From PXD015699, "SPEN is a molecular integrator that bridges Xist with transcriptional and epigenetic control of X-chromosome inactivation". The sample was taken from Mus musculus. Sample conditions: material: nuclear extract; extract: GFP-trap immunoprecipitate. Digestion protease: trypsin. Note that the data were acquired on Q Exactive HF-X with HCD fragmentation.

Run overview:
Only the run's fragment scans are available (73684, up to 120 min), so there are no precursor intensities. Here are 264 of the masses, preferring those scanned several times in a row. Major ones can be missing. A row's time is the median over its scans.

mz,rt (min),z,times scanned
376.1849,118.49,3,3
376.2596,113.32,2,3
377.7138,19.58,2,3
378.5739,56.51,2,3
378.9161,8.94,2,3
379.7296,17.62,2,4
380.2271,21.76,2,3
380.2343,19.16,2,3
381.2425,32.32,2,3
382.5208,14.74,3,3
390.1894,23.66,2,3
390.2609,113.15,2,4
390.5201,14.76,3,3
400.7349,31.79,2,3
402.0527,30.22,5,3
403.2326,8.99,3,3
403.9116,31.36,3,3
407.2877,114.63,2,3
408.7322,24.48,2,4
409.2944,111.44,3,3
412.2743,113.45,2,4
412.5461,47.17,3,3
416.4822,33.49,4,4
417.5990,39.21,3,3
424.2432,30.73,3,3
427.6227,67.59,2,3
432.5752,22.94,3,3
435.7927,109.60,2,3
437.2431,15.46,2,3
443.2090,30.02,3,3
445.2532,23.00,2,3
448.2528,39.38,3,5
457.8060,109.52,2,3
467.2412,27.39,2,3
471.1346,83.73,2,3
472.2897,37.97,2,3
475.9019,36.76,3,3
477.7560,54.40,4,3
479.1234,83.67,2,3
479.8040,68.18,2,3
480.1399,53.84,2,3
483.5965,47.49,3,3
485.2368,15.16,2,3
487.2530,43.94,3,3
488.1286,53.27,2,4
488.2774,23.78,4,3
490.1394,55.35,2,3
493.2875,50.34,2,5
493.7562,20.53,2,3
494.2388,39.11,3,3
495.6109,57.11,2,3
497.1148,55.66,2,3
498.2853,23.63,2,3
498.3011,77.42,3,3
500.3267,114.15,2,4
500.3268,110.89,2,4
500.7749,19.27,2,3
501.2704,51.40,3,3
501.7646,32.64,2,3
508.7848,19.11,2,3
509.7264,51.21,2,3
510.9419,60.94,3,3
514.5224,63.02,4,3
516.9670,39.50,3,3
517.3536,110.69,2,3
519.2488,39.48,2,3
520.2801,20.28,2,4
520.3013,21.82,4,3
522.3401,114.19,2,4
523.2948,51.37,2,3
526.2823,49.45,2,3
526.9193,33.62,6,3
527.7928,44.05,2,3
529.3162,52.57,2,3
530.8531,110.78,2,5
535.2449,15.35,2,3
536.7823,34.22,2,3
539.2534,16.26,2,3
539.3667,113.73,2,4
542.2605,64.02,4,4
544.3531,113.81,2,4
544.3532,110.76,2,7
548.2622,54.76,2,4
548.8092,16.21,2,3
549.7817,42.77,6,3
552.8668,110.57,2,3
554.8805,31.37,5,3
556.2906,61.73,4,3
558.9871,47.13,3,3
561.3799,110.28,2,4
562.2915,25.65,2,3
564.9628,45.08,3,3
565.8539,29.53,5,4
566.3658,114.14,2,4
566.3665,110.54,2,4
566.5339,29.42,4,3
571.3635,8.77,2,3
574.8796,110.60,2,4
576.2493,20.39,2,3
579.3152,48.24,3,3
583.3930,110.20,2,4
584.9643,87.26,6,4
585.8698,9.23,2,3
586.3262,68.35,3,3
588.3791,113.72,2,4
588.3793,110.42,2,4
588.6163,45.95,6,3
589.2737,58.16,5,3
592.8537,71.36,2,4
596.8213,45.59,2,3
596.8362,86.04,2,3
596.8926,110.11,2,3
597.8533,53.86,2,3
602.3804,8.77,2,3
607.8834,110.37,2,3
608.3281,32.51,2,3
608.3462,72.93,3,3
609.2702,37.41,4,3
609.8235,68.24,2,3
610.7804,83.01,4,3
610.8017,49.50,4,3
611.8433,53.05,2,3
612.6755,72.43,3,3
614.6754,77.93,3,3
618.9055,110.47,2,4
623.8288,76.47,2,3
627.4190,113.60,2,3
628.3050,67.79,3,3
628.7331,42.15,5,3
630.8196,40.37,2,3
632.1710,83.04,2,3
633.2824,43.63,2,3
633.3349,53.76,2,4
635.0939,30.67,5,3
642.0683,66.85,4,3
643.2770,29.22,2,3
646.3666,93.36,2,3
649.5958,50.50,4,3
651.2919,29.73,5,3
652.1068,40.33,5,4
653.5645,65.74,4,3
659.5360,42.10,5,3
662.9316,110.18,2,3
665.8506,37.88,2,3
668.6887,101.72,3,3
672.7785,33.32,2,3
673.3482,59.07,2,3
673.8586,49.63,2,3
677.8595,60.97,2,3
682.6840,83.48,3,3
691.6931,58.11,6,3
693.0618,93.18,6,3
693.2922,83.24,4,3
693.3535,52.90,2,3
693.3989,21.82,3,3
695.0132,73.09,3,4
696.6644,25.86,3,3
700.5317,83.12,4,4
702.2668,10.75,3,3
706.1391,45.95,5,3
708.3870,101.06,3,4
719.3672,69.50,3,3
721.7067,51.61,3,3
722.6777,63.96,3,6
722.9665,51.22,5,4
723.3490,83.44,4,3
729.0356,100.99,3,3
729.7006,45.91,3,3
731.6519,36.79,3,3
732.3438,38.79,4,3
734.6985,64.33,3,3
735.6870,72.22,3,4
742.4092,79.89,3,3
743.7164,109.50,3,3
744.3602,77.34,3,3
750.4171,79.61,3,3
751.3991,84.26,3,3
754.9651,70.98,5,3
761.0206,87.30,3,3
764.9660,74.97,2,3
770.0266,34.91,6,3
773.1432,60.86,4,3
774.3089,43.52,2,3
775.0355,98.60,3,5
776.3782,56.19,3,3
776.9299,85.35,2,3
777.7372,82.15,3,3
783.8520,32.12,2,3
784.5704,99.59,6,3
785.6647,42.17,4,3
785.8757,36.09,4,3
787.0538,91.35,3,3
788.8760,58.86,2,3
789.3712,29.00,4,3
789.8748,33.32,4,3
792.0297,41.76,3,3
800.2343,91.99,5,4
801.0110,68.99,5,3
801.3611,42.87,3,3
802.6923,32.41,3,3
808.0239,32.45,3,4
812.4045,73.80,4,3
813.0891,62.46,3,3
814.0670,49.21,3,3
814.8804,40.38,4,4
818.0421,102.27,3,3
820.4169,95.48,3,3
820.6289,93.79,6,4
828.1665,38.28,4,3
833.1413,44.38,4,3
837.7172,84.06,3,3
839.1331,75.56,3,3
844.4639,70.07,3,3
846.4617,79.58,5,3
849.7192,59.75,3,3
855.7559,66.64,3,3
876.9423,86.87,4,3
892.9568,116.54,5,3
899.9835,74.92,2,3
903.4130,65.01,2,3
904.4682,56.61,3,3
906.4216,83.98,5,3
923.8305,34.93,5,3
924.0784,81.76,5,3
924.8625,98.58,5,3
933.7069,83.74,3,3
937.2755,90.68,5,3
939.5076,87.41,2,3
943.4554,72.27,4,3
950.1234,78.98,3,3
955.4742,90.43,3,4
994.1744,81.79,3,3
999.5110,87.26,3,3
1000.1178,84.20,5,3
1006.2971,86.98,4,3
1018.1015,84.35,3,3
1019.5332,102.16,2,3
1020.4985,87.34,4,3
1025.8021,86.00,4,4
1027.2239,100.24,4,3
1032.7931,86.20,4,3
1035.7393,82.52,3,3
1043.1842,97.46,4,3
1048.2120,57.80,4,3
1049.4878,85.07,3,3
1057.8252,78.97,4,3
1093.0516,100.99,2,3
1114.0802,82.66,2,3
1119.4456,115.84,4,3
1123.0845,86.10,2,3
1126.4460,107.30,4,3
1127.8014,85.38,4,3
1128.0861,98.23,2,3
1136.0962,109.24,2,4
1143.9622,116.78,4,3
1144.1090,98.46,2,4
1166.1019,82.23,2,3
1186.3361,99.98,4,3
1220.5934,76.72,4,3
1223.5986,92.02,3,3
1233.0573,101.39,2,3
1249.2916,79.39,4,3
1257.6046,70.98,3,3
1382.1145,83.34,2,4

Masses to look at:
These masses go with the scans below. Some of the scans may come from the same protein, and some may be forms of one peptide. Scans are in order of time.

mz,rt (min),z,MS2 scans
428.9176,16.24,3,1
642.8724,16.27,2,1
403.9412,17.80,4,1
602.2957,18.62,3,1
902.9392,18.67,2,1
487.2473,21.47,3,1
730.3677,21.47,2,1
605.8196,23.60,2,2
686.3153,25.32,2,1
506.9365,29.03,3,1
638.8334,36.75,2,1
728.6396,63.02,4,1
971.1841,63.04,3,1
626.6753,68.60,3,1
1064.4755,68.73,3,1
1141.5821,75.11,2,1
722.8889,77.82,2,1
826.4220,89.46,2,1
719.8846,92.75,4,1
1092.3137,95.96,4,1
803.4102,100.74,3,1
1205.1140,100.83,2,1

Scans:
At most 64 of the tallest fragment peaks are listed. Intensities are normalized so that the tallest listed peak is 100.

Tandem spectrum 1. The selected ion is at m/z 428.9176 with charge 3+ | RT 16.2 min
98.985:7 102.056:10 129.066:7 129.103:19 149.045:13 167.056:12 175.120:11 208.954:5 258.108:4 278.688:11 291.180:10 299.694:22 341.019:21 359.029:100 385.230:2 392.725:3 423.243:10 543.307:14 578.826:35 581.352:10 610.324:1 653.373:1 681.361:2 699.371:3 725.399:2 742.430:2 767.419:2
Leading candidate: KAETIGEKRPR
Conf.: good, 90%
Protein: High mobility group protein HMGI-C (Hmga2, P52927)
Assignments:
ion	m/z
imm E	102.056
y1	175.120
y4++	278.688
precursor-NH3+++	423.243
b5	543.307
y10++	578.826
y6-NH3	725.399
y6	742.430

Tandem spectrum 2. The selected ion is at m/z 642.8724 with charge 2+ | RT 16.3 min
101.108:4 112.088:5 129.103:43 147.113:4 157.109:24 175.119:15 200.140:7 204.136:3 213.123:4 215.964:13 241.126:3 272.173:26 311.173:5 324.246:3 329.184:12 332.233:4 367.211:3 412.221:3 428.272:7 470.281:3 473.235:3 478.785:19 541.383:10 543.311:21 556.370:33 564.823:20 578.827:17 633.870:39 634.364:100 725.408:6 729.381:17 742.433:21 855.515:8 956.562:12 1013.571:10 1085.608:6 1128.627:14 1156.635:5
Same neutral mass as scan 1, in a different charge state and at about the same time. Recurring here: that scan's b5, y1, y6 and y10++.
Leading candidate: KAETIGEKRPR
Conf.: firm, 99%
Protein: High mobility group protein HMGI-C (Hmga2, P52927)
Assignments:
ion	m/z
a1	101.108
imm R-NH3	112.088
y1-H2O	157.109
y1	175.119
b2	200.140
y2	272.173
b3-H2O	311.173
b3	329.184
b4-H2O	412.221
y3	428.272
y8++	478.785
b5	543.311
y4	556.370
y10++	578.827
precursor-H2O++	633.870
precursor-NH3++	634.364
y6-NH3	725.408
b7	729.381
y6	742.433
y7	855.515
y8	956.562
b9	1013.571
y9	1085.608
y10	1156.635

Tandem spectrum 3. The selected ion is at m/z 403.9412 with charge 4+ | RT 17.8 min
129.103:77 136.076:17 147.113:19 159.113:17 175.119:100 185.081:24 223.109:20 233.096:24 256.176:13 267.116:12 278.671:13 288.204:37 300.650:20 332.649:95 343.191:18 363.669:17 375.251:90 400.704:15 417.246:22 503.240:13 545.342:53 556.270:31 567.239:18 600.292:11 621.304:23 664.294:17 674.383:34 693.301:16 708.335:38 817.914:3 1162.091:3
Leading candidate: no confident match

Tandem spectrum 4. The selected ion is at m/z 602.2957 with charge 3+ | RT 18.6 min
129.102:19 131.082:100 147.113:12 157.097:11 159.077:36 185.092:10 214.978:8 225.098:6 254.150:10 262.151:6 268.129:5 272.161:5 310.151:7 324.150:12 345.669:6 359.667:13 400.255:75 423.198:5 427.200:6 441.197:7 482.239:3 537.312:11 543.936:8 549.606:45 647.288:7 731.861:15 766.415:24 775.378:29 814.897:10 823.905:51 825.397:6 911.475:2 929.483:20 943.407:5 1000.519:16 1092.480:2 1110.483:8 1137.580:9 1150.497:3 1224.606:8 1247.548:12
Leading candidate: SAPSTHSHAYTQHPGVK
Conf.: firm, 99%
Protein: Zinc finger protein 532 (Zfp532, S4R2I9)
Assignments:
ion	m/z
y1-H2O	129.102
a2	131.082
y1	147.113
int(GV)	157.097
b2	159.077
int(PS)	185.092
int(HS)	225.098
int(PGV)	254.150
y4	400.255
int(PSTH)	423.198
y5	537.312
y15+++	549.606
int(PSTHSH)	647.288
y13++	731.861
y7	766.415
y14++	775.378
y15-H2O++	814.897
y15++	823.905
y8-H2O	911.475
y8	929.483
y9	1000.519
y10	1137.580
y11	1224.606

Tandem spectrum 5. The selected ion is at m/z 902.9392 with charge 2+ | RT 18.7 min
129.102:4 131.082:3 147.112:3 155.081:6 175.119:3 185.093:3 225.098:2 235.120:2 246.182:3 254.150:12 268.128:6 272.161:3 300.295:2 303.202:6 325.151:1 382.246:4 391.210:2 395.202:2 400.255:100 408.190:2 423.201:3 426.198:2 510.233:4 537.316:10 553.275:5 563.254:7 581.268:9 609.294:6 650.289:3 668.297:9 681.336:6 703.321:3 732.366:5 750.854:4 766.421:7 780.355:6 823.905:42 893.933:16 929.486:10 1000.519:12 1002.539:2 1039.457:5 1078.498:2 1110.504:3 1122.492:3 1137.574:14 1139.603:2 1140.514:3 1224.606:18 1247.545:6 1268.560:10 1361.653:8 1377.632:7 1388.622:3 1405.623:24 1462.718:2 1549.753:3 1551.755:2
The same neutral mass as scan 4, at another charge and at about the same time. The peaks in common include that scan's y4, y5, y7, y8, y9, y10, y11 and y15++.
Leading candidate: SAPSTHSHAYTQHPGVK
Conf.: firm, 99%
Protein: Zinc finger protein 532 (Zfp532, S4R2I9)
Assignments:
ion	m/z
y1-H2O	129.102
a2	131.082
y1	147.112
int(PG)	155.081
int(PS)	185.093
int(HS)	225.098
int(HP)	235.120
y2	246.182
int(PGV)	254.150
y3	303.202
b4-H2O	325.151
y4-H2O	382.246
int(HPGV)	391.210
y4	400.255
int(PSTH)	423.201
b5-H2O	426.198
int(PSTHS)	510.233
y5	537.316
a6	553.275
b6-H2O	563.254
b6	581.268
b7-H2O	650.289
b7	668.297
y12++	681.336
b13++	703.321
y7	766.421
b15++	780.355
y15++	823.905
precursor-H2O++	893.933
y8	929.486
y9	1000.519
b10	1039.457
b11-H2O	1122.492
y10	1137.574
b11	1140.514
y11	1224.606
b12	1268.560
y12	1361.653
a13	1377.632
b13	1405.623
y13	1462.718
y14	1549.753

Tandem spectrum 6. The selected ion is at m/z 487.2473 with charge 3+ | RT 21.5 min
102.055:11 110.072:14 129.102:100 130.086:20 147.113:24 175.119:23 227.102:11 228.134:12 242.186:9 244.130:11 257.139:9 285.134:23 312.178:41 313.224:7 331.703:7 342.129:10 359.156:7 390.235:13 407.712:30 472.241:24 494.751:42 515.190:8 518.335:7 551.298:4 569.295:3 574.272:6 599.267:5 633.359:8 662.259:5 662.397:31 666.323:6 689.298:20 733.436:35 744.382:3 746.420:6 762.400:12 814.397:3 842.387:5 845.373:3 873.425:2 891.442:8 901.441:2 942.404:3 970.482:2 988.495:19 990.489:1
Leading candidate: KDDIPEEDKGSVK
Conf.: firm, 99%
Protein: Protein FRG1 (Frg1, P97376)
Assignments:
ion	m/z
imm E	102.055
y1-H2O	129.102
y1-NH3	130.086
y1	147.113
b2-NH3	227.102
b2	244.130
b3-NH3	342.129
b3	359.156
y4	390.235
b4	472.241
y9++	494.751
y5	518.335
y10++	551.298
b5	569.295
b11-NH3++	599.267
y6	633.359
y12++	666.323
y7-H2O	744.382
y7	762.400
y8-H2O	873.425
y8	891.442
b8	942.404
y9-H2O	970.482
y9	988.495

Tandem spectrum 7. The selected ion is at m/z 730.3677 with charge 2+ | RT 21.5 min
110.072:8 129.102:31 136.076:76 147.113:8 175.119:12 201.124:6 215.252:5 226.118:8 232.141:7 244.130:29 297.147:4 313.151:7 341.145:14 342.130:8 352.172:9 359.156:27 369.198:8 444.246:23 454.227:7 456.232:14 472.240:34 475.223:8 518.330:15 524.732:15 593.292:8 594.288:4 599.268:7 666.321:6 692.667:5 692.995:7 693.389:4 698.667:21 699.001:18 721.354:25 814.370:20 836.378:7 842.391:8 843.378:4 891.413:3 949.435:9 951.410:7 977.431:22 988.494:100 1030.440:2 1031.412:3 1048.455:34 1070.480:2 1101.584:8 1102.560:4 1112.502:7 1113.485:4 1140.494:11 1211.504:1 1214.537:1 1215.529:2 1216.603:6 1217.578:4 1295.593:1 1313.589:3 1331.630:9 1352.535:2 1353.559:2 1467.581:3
Same neutral mass as scan 6, in a different charge state and at about the same time. Shared peaks include that scan's b2, b3, b4, y1, y5, y9 and y12++.
Leading candidate: KDDIPEEDKGSVK
Conf.: firm, 99%
Protein: Protein FRG1 (Frg1, P97376)
Assignments:
ion	m/z
y1-H2O	129.102
y1	147.113
b2-H2O	226.118
b2	244.130
b3-H2O	341.145
b3-NH3	342.130
b3	359.156
a4	444.246
b4-H2O	454.227
b4	472.240
y5	518.330
b11-NH3++	599.268
y12++	666.321
y9	988.494
y10	1101.584
y11	1216.603
y12	1331.630

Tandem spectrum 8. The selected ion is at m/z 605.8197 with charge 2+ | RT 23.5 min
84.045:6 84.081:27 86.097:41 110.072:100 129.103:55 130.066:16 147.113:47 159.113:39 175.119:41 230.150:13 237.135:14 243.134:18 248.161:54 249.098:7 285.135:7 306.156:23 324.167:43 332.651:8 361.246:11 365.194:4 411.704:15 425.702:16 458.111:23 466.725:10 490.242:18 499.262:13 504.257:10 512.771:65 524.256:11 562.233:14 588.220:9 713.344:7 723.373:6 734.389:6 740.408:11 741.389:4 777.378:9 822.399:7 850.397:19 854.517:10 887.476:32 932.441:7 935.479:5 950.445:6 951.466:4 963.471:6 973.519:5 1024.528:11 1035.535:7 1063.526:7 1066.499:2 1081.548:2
Leading candidate: SVHFQNHITK
Conf.: firm, 99%
Protein: Zinc finger protein 532 (Zfp532, S4R2I9)
Assignments:
ion	m/z
imm Q-NH3	84.045
imm K-NH3	84.081
imm L/I	86.097
imm H	110.072
y1-H2O	129.103
y1	147.113
a2	159.113
y2-H2O	230.150
int(VH)	237.135
y2	248.161
int(HF)	285.135
b3-H2O	306.156
b3	324.167
y3	361.246
int(NHI)	365.194
b7++	425.702
y8-NH3++	504.257
y8++	512.771
b9-NH3++	524.256
b6	713.344
y6-NH3	723.373
y6	740.408
a7	822.399
b7	850.397
y7	887.476
y8	1024.528

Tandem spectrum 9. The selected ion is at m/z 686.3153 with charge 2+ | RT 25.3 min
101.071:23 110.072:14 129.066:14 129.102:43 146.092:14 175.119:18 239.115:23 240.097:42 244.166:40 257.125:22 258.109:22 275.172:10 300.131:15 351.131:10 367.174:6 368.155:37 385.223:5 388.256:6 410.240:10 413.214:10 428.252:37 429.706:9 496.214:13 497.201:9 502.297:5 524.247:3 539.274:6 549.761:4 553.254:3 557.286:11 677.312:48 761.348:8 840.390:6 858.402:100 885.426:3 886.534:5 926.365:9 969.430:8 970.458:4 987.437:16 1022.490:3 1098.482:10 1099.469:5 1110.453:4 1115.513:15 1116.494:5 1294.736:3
Leading candidate: QQQEPTCEPSPK
Conf.: firm, 99%
Protein: High mobility group protein HMGI-C (Hmga2, P52927)
Assignments:
ion	m/z
a1	101.071
y1-H2O	129.102
b2-H2O	239.115
b2-NH3	240.097
y2	244.166
b2	257.125
int(QE)	258.109
b3-H2O	367.174
b3-NH3	368.155
y4-H2O	410.240
y4	428.252
y8++	429.706
b4-H2O	496.214
b4-NH3	497.201
y5-H2O	539.274
y5	557.286
precursor-H2O++	677.312
y7	761.348
y8-H2O	840.390
y8	858.402
b8-H2O	926.365
y9-H2O	969.430
y9	987.437
y10-NH3	1098.482
b10-H2O	1110.453
y10	1115.513

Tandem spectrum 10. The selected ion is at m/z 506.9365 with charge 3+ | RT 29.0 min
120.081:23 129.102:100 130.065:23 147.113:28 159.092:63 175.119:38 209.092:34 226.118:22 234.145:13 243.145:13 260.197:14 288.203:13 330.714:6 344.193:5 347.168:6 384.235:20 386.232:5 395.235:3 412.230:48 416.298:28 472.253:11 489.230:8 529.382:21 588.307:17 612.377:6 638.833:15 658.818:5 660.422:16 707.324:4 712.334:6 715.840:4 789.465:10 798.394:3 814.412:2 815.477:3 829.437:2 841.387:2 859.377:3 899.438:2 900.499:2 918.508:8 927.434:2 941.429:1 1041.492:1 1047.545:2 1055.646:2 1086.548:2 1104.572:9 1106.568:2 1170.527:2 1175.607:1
Leading candidate: NKTAGEEEMIKIR
Conf.: firm, 99%
Protein: Protein FRG1 (Frg1, P97376)
Assignments:
ion	m/z
y1	175.119
b2-NH3	226.118
b2	243.145
y2	288.203
y5++	330.714
b3	344.193
y6-H2O++	386.232
y6++	395.235
y3	416.298
b5	472.253
y4	529.382
y10++	588.307
y11++	638.833
y5	660.422
y6	789.465
b8	859.377
y7-H2O	900.499
y7	918.508
y8	1047.545
y9	1104.572
y10	1175.607

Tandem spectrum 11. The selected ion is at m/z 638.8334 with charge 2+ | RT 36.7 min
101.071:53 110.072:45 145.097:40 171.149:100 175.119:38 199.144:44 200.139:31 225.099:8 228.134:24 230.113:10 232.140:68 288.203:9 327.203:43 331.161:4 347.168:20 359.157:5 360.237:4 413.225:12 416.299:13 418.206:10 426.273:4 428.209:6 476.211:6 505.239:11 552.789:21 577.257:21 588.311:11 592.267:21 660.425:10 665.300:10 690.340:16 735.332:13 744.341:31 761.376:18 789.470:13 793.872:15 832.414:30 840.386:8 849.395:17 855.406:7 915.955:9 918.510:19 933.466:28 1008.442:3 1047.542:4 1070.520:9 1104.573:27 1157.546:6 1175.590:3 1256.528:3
Relative to scan 10, the neutral mass is about 242.14 Da lighter. Recurring here: that scan's y2, y3, y5, y6, y7, y8, y9 and y10++. Moved by the same mass: that scan's b5 to 230.113 (b3 here).
Leading candidate: TAGEEEMIKIR
Conf.: firm, 99%
Protein: Protein FRG1 (Frg1, P97376)
Assignments:
ion	m/z
a2	145.097
y1	175.119
b3	230.113
y2	288.203
a4	331.161
b4	359.157
y3	416.299
y9++	552.789
y10++	588.311
y5	660.425
y6	789.470
y7	918.510
y8	1047.542
y9	1104.573
Another precursor seems to contribute: VVQVSAGDSHTAALTEDGR (3+, m/z 638.32): b2 199.144, y2 232.140, b3 327.203, y3 347.168, b4 426.273, y4 476.211, y5 577.257, y6 690.340, y7 761.376, y8 832.414, y9 933.466, y10 1070.520

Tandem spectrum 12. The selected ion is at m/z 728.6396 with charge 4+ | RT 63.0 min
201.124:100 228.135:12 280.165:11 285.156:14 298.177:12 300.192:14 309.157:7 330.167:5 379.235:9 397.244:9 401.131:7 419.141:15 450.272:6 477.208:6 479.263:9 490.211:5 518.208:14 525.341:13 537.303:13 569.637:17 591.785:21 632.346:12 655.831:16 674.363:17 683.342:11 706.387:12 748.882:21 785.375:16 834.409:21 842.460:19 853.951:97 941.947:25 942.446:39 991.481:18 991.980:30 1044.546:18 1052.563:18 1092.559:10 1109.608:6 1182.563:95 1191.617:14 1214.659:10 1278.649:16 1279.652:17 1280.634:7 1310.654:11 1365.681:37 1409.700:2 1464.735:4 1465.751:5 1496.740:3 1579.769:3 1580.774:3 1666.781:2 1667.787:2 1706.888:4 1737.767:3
Leading candidate: SIEGPPNLGINLPLSVKPATQNSANHSR
Conf.: good, 90%
Protein: Zinc finger protein 532 (Zfp532, S4R2I9)
Assignments:
ion	m/z
b2	201.124
int(NL)	228.135
int(PLS-H2O)	280.165
int(NLG)	285.156
int(PLS)	298.177
int(PPN)	309.157
b3	330.167
int(PLSV)	397.244
int(PPNLG)	479.263
int(PLSVK)	525.341
y16+++	569.637
y11++	591.785
y12++	655.831
y14++	748.882
y7	785.375
y24+++	842.460
y16++	853.951
y20++	1052.563
b11	1092.559
y11	1182.563
y23++	1214.659
y12	1310.654
y14	1496.740
y16	1706.888
Another precursor seems to contribute: SIVSESDVSSFEIQHSGFVK (3+, m/z 728.03): b3 300.192, y4 450.272, y5 537.303, y6 674.363, y9 1044.546, y10 1191.617, y11 1278.649, y12 1365.681, y14 1579.769

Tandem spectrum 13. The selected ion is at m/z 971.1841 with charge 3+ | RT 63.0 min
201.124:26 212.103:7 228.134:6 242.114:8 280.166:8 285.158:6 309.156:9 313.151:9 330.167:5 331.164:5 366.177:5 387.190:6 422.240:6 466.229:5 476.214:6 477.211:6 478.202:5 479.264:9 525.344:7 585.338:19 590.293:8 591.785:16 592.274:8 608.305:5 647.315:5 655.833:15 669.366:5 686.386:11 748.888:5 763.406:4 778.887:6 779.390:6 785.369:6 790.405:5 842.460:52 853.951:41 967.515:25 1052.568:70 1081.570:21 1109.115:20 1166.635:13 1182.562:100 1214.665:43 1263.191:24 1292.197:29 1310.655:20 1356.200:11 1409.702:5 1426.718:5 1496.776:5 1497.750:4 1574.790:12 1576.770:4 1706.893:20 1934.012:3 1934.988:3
Same neutral mass as scan 12, in a different charge state and at about the same time. Recurring here: scan 12's y11++, y12, y12++, y14++, y16, y16++, y20++ and y23++.
Leading candidate: SIEGPPNLGINLPLSVKPATQNSANHSR
Conf.: good, 90%
Protein: Zinc finger protein 532 (Zfp532, S4R2I9)
Assignments:
ion	m/z
b2	201.124
int(PN)	212.103
int(NL)	228.134
int(NLG)	285.158
int(PPN)	309.156
b3	330.167
int(GPPN)	366.177
b4	387.190
int(PPNL)	422.240
b5-H2O	466.229
int(PPNLG)	479.264
int(PLSVK)	525.344
y11++	591.785
y12-NH3++	647.315
y12++	655.833
y14++	748.888
y7	785.369
b8-H2O	790.405
y16++	853.951
y18++	967.515
y20++	1052.568
y21++	1109.115
y11	1182.562
y23++	1214.665
y24++	1263.191
y12	1310.655
y26++	1356.200
y13	1409.702
y14	1496.776
y16	1706.893
y18	1934.012

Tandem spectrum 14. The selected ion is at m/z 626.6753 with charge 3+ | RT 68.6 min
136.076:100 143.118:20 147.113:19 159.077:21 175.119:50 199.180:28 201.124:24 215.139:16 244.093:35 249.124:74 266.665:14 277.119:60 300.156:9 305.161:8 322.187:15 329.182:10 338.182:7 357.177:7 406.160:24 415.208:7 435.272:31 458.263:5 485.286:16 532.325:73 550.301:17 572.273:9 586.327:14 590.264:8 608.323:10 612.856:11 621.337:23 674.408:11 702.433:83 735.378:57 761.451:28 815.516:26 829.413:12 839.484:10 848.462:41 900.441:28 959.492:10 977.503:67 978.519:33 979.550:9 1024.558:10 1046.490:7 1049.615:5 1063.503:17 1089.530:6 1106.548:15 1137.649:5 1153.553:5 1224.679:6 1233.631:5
Leading candidate: KETVQNEAYLGLPIFR
Conf.: firm, 99%
Protein: Splicing factor YJU2 (Yju2, Q9D6J3)
Assignments:
ion	m/z
imm Y	136.076
y1	175.119
y4++	266.665
y2-NH3	305.161
y2	322.187
int(TVQ)	329.182
b7++	415.208
y3	435.272
b4	458.263
y4	532.325
b5	586.327
y6	702.433
y7	815.516
b7	829.413
b8	900.441
b9-NH3	1046.490
y9	1049.615
b9	1063.503
b11	1233.631
Another precursor seems to contribute: FEELNADLFR (2+, m/z 627.31): b2 277.119, b3 406.160, y4 550.301, y5 621.337, y6 735.378, y7 848.462, y8 977.503, y9 1106.548

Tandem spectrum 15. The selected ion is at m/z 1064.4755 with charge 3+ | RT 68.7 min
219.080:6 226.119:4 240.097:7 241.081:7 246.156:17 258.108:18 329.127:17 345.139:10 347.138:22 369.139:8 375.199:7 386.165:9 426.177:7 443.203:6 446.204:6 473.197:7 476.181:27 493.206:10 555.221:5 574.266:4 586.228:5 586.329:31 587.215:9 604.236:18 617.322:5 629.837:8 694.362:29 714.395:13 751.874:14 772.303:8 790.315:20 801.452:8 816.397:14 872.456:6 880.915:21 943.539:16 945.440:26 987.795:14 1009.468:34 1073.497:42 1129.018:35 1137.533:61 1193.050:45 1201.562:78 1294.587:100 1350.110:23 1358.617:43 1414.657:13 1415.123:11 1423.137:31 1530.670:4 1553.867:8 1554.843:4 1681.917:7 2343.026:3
Leading candidate: MSQEQWQQQQEEEDERETAALLEEAR
Conf.: firm, 99%
Protein: Splicing factor YJU2 (Yju2, Q9D6J3)
Assignments:
ion	m/z
b2	219.080
int(QE-H2O)	240.097
y2	246.156
int(QE)	258.108
b3-H2O	329.127
int(SQE)	345.139
b3	347.138
y3	375.199
int(QEQ)	386.165
int(QWQ)	443.203
int(SQEQ)	473.197
b4	476.181
b5-H2O	586.228
b5-NH3	587.215
b5	604.236
y5	617.322
y11++	629.837
y12++	694.362
y13++	751.874
b6-H2O	772.303
b6	790.315
y7	801.452
y14++	816.397
y15++	880.915
y16++	945.440
y17++	1009.468
y18++	1073.497
y19-NH3++	1129.018
y19++	1137.533
y20-NH3++	1193.050
y20++	1201.562
y21++	1294.587
y22-NH3++	1350.110
y22++	1358.617
y23-NH3++	1414.657
y23++	1423.137
y25++	1530.670

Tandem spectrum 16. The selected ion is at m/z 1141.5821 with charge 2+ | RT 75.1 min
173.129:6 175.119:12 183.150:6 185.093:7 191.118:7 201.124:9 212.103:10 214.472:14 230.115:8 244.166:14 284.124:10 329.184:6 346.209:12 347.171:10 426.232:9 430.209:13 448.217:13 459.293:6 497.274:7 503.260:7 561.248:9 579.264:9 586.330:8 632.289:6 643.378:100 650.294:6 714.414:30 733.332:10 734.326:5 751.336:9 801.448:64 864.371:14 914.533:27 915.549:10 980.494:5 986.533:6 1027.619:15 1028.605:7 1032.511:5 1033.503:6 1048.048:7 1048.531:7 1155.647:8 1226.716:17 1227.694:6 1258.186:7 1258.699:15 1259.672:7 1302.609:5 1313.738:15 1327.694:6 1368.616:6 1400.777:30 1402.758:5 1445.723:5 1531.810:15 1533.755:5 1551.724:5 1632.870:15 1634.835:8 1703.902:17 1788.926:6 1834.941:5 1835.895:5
Leading candidate: AFQTMATMSSAQLISAPSLQAK
Conf.: firm, 99%
Protein: Transcriptional enhancer factor TEF-4 (Tead2, P48301)
Assignments:
ion	m/z
int(PS)	185.093
a2	191.118
y2-NH3	201.124
int(QT-H2O)	212.103
int(QT)	230.115
y3-NH3	329.184
y3	346.209
b3	347.171
int(PSLQ)	426.232
b4-H2O	430.209
b4	448.217
y4	459.293
int(PSLQA)	497.274
b5-H2O	561.248
b5	579.264
b6-H2O	632.289
y6	643.378
b6	650.294
y7	714.414
b7-H2O	733.332
b7-NH3	734.326
b7	751.336
y8	801.448
b8-H2O	864.371
y9	914.533
y10	1027.619
y20++	1032.511
y12	1226.716
y13	1313.738
b13	1368.616
y14	1400.777
y15	1531.810
b15-NH3	1551.724
y16	1632.870
y17	1703.902
y18	1834.941

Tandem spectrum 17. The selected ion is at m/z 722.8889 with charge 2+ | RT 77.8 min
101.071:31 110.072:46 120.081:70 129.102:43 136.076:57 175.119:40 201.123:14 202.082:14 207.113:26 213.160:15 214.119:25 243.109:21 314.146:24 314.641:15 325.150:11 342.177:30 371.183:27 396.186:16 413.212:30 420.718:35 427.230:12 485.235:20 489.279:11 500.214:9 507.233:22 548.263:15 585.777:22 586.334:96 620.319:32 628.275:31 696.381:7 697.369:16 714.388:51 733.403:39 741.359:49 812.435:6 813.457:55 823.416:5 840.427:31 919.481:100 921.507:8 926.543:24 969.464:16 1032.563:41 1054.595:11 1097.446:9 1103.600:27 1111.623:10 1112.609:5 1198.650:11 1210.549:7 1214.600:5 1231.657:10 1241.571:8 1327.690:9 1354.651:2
Leading candidate: VNQAIWLLCTGAR
Conf.: firm, 99%
Protein: Small ribosomal subunit protein uS7 (Rps5, P97461)
Assignments:
ion	m/z
imm Q	101.071
y1	175.119
b2	214.119
int(NQA)	314.146
b3-NH3	325.150
b3	342.177
b4-NH3	396.186
b4	413.212
int(NQAI)	427.230
y5	507.233
y6	620.319
y7	733.403
y8	919.481
y9	1032.563
y10	1103.600
y11	1231.657
y12-H2O	1327.690

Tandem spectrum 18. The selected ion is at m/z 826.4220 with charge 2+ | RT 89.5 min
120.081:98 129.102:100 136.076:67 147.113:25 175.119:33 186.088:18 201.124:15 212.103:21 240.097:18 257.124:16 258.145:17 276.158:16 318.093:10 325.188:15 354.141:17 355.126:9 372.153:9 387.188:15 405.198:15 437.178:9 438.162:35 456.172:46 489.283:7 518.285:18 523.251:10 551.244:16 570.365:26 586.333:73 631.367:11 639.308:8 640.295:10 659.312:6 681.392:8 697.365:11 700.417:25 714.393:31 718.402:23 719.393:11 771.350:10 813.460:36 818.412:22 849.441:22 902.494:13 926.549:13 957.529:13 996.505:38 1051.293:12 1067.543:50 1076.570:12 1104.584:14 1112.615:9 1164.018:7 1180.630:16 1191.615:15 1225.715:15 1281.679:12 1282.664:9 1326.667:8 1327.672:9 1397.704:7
Leading candidate: no peptide assigned

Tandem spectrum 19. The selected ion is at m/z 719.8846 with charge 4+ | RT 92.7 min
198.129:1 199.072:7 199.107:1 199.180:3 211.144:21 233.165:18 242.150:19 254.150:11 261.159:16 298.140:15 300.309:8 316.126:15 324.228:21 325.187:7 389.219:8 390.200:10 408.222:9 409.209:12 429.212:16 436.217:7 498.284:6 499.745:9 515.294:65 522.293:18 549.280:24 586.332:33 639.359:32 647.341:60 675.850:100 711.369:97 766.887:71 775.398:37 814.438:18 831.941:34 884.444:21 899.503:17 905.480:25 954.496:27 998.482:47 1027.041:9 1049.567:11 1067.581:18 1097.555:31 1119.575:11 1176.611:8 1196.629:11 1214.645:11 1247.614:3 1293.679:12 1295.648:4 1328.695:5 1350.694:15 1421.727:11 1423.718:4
Leading candidate: VSEPLLWELFLQAGPVVNTHMPKDR
Conf.: firm, 99%
Protein: Splicing factor 3B subunit 4 (Sf3b4, Q8QZY9)
Assignments:
ion	m/z
int(PL)	211.144
int(LF-CO)	233.165
int(LQ)	242.150
int(GPV)	254.150
int(LF)	261.159
b3-H2O	298.140
int(PLL)	324.228
int(AGPV)	325.187
int(FLQ)	389.219
int(ELF)	390.200
int(LWE)	429.212
y8++	499.745
y4	515.294
y9++	549.280
y11++	647.341
y12++	675.850
y13++	711.369
y14-NH3++	766.887
y14++	775.398
y15++	831.941
y7	884.444
y16++	905.480
b8	954.496
y8	998.482
b9-H2O	1049.567
b9	1067.581
y9	1097.555
y19++	1119.575
y10	1196.629
b10	1214.645
y11	1293.679
y12	1350.694
y13	1421.727

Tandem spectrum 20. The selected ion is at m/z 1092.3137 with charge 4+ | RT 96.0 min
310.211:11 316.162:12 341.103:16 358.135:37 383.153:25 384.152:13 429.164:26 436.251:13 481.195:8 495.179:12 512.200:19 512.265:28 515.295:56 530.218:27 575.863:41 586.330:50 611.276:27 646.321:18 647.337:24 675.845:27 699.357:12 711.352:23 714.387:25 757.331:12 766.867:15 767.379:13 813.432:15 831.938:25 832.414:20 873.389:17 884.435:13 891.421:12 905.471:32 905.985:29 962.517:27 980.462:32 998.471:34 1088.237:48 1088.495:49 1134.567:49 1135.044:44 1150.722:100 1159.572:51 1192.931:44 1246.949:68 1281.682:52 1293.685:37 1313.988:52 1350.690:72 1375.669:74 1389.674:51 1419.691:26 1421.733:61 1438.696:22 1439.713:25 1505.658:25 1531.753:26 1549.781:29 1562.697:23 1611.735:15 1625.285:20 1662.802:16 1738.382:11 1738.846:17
Compared with scan 19, the neutral mass is about 1489.72 Da heavier. The peaks in common include that scan's y7, y8, y11++, y12, y12++, y13, y15++ and y16++.
Leading candidate: NQDATVYVGGLDEKVSEPLLWELFLQAGPVVNTHMPKDR
Conf.: good, 90%
Protein: Splicing factor 3B subunit 4 (Sf3b4, Q8QZY9)
Assignments:
ion	m/z
b3-NH3	341.103
b3	358.135
y4	515.295
b5	530.218
b6-H2O	611.276
y11++	647.337
y12++	675.845
y15++	831.938
y7	884.435
b8	891.421
y16++	905.471
y8-H2O	980.462
y8	998.471
y12	1350.690
y13	1421.733
y14	1549.781
y31++	1738.382

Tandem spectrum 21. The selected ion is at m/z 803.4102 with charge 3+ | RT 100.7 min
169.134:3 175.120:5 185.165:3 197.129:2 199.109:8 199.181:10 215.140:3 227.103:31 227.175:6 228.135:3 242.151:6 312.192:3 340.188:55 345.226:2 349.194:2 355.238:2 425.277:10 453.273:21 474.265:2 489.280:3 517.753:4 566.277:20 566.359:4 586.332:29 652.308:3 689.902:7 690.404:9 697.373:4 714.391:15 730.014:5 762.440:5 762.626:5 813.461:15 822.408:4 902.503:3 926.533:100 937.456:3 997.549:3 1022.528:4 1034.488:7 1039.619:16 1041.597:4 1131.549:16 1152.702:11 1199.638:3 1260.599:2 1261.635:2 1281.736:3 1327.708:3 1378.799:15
Leading candidate: LQLIEFSAFVEPPDAVDSFQR
Conf.: firm, 99%
Protein: Transcriptional enhancer factor TEF-4 (Tead2, P48301)
Assignments:
ion	m/z
y1	175.120
b2	242.151
b3	355.238
y9++	517.753
y10++	566.277
y5	652.308
b7-H2O	813.461
y7	822.408
b8	902.503
y8	937.456
y9	1034.488
y10	1131.549
y11	1260.599

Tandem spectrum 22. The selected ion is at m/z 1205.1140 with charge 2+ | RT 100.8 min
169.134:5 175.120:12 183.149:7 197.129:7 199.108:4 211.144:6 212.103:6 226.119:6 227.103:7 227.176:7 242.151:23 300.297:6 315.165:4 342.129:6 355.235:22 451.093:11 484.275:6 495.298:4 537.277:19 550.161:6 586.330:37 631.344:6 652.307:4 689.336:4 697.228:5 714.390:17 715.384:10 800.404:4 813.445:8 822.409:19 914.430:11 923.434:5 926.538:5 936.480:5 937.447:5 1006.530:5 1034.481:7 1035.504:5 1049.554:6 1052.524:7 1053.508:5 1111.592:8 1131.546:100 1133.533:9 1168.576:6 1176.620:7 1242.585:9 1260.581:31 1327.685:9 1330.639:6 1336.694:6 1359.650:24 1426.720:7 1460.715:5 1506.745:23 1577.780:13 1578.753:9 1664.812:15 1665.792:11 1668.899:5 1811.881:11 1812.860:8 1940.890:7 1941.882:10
Leading candidate: LQLIEFSAFVEPPDAVDSFQR picked at isotope +1
Conf.: firm, 99%
Protein: Transcriptional enhancer factor TEF-4 (Tead2, P48301)
Assignments:
ion	m/z
y1	175.120
int(EP-CO)	199.108
int(EP)	227.103
int(LI)	227.176
b2	242.151
b3	355.235
int(QLIE)	484.275
y4	537.277
y5	652.307
b7-H2O	813.445
y7	822.409
y8	937.447
y9	1034.481
b9	1049.554
y10	1131.546
y11-H2O	1242.585
y11	1260.581
y12	1359.650
y13	1506.745
y14	1577.780
y15	1664.812
y16	1811.881
y17	1940.890
y17 isotope	1941.882

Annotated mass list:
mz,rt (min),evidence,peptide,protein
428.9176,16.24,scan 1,KAETIGEKRPR,Hmga2
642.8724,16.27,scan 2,KAETIGEKRPR,Hmga2
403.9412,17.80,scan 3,unknown,-
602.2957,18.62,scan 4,SAPSTHSHAYTQHPGVK,Zfp532
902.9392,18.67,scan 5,SAPSTHSHAYTQHPGVK,Zfp532
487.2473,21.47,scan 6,KDDIPEEDKGSVK,Frg1
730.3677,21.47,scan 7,KDDIPEEDKGSVK,Frg1
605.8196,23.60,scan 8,SVHFQNHITK,Zfp532
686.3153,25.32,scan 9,QQQEPTCEPSPK,Hmga2
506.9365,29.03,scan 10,NKTAGEEEMIKIR,Frg1
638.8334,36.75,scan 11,TAGEEEMIKIR,Frg1
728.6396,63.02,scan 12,SIEGPPNLGINLPLSVKPATQNSANHSR,Zfp532
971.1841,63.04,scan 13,SIEGPPNLGINLPLSVKPATQNSANHSR,Zfp532
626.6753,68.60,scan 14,KETVQNEAYLGLPIFR,Yju2
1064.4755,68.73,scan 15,MSQEQWQQQQEEEDERETAALLEEAR,Yju2
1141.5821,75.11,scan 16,AFQTMATMSSAQLISAPSLQAK,Tead2
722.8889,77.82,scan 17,VNQAIWLLCTGAR,Rps5
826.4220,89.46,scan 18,unknown,-
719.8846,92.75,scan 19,VSEPLLWELFLQAGPVVNTHMPKDR,Sf3b4
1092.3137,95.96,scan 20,NQDATVYVGGLDEKVSEPLLWELFLQAGPVVNTHMPKDR,Sf3b4
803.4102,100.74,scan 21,LQLIEFSAFVEPPDAVDSFQR,Tead2
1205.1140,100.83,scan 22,LQLIEFSAFVEPPDAVDSFQR picked at isotope +1,Tead2

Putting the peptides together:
- Scans 1, 2 and 9: 2 peptides of High mobility group protein HMGI-C (Hmga2, P52927). These scans cover residues 35-46 and 67-77 of its 108 residues.
- Scans 4, 5, 8, 12 and 13: 3 peptides of Zinc finger protein 532 (Zfp532, S4R2I9). These scans cover residues 819-828, 878-894 and 961-988 of its 1304 residues.
- Scans 6, 7, 10 and 11: 3 peptides of Protein FRG1 (Frg1, P97376). These scans cover residues 169-181 and 191-203 of its 258 residues.
- Scans 14 and 15: 2 peptides of Splicing factor YJU2 (Yju2, Q9D6J3). These scans cover residues 60-75 and 178-203 of its 314 residues.
- Scans 16, 21 and 22: 2 peptides of Transcriptional enhancer factor TEF-4 (Tead2, P48301). These scans cover residues 128-149 and 228-248 of its 445 residues.
- Scans 19 and 20: 2 peptides of Splicing factor 3B subunit 4 (Sf3b4, Q8QZY9). These scans cover residues 10-48 of its 424 residues.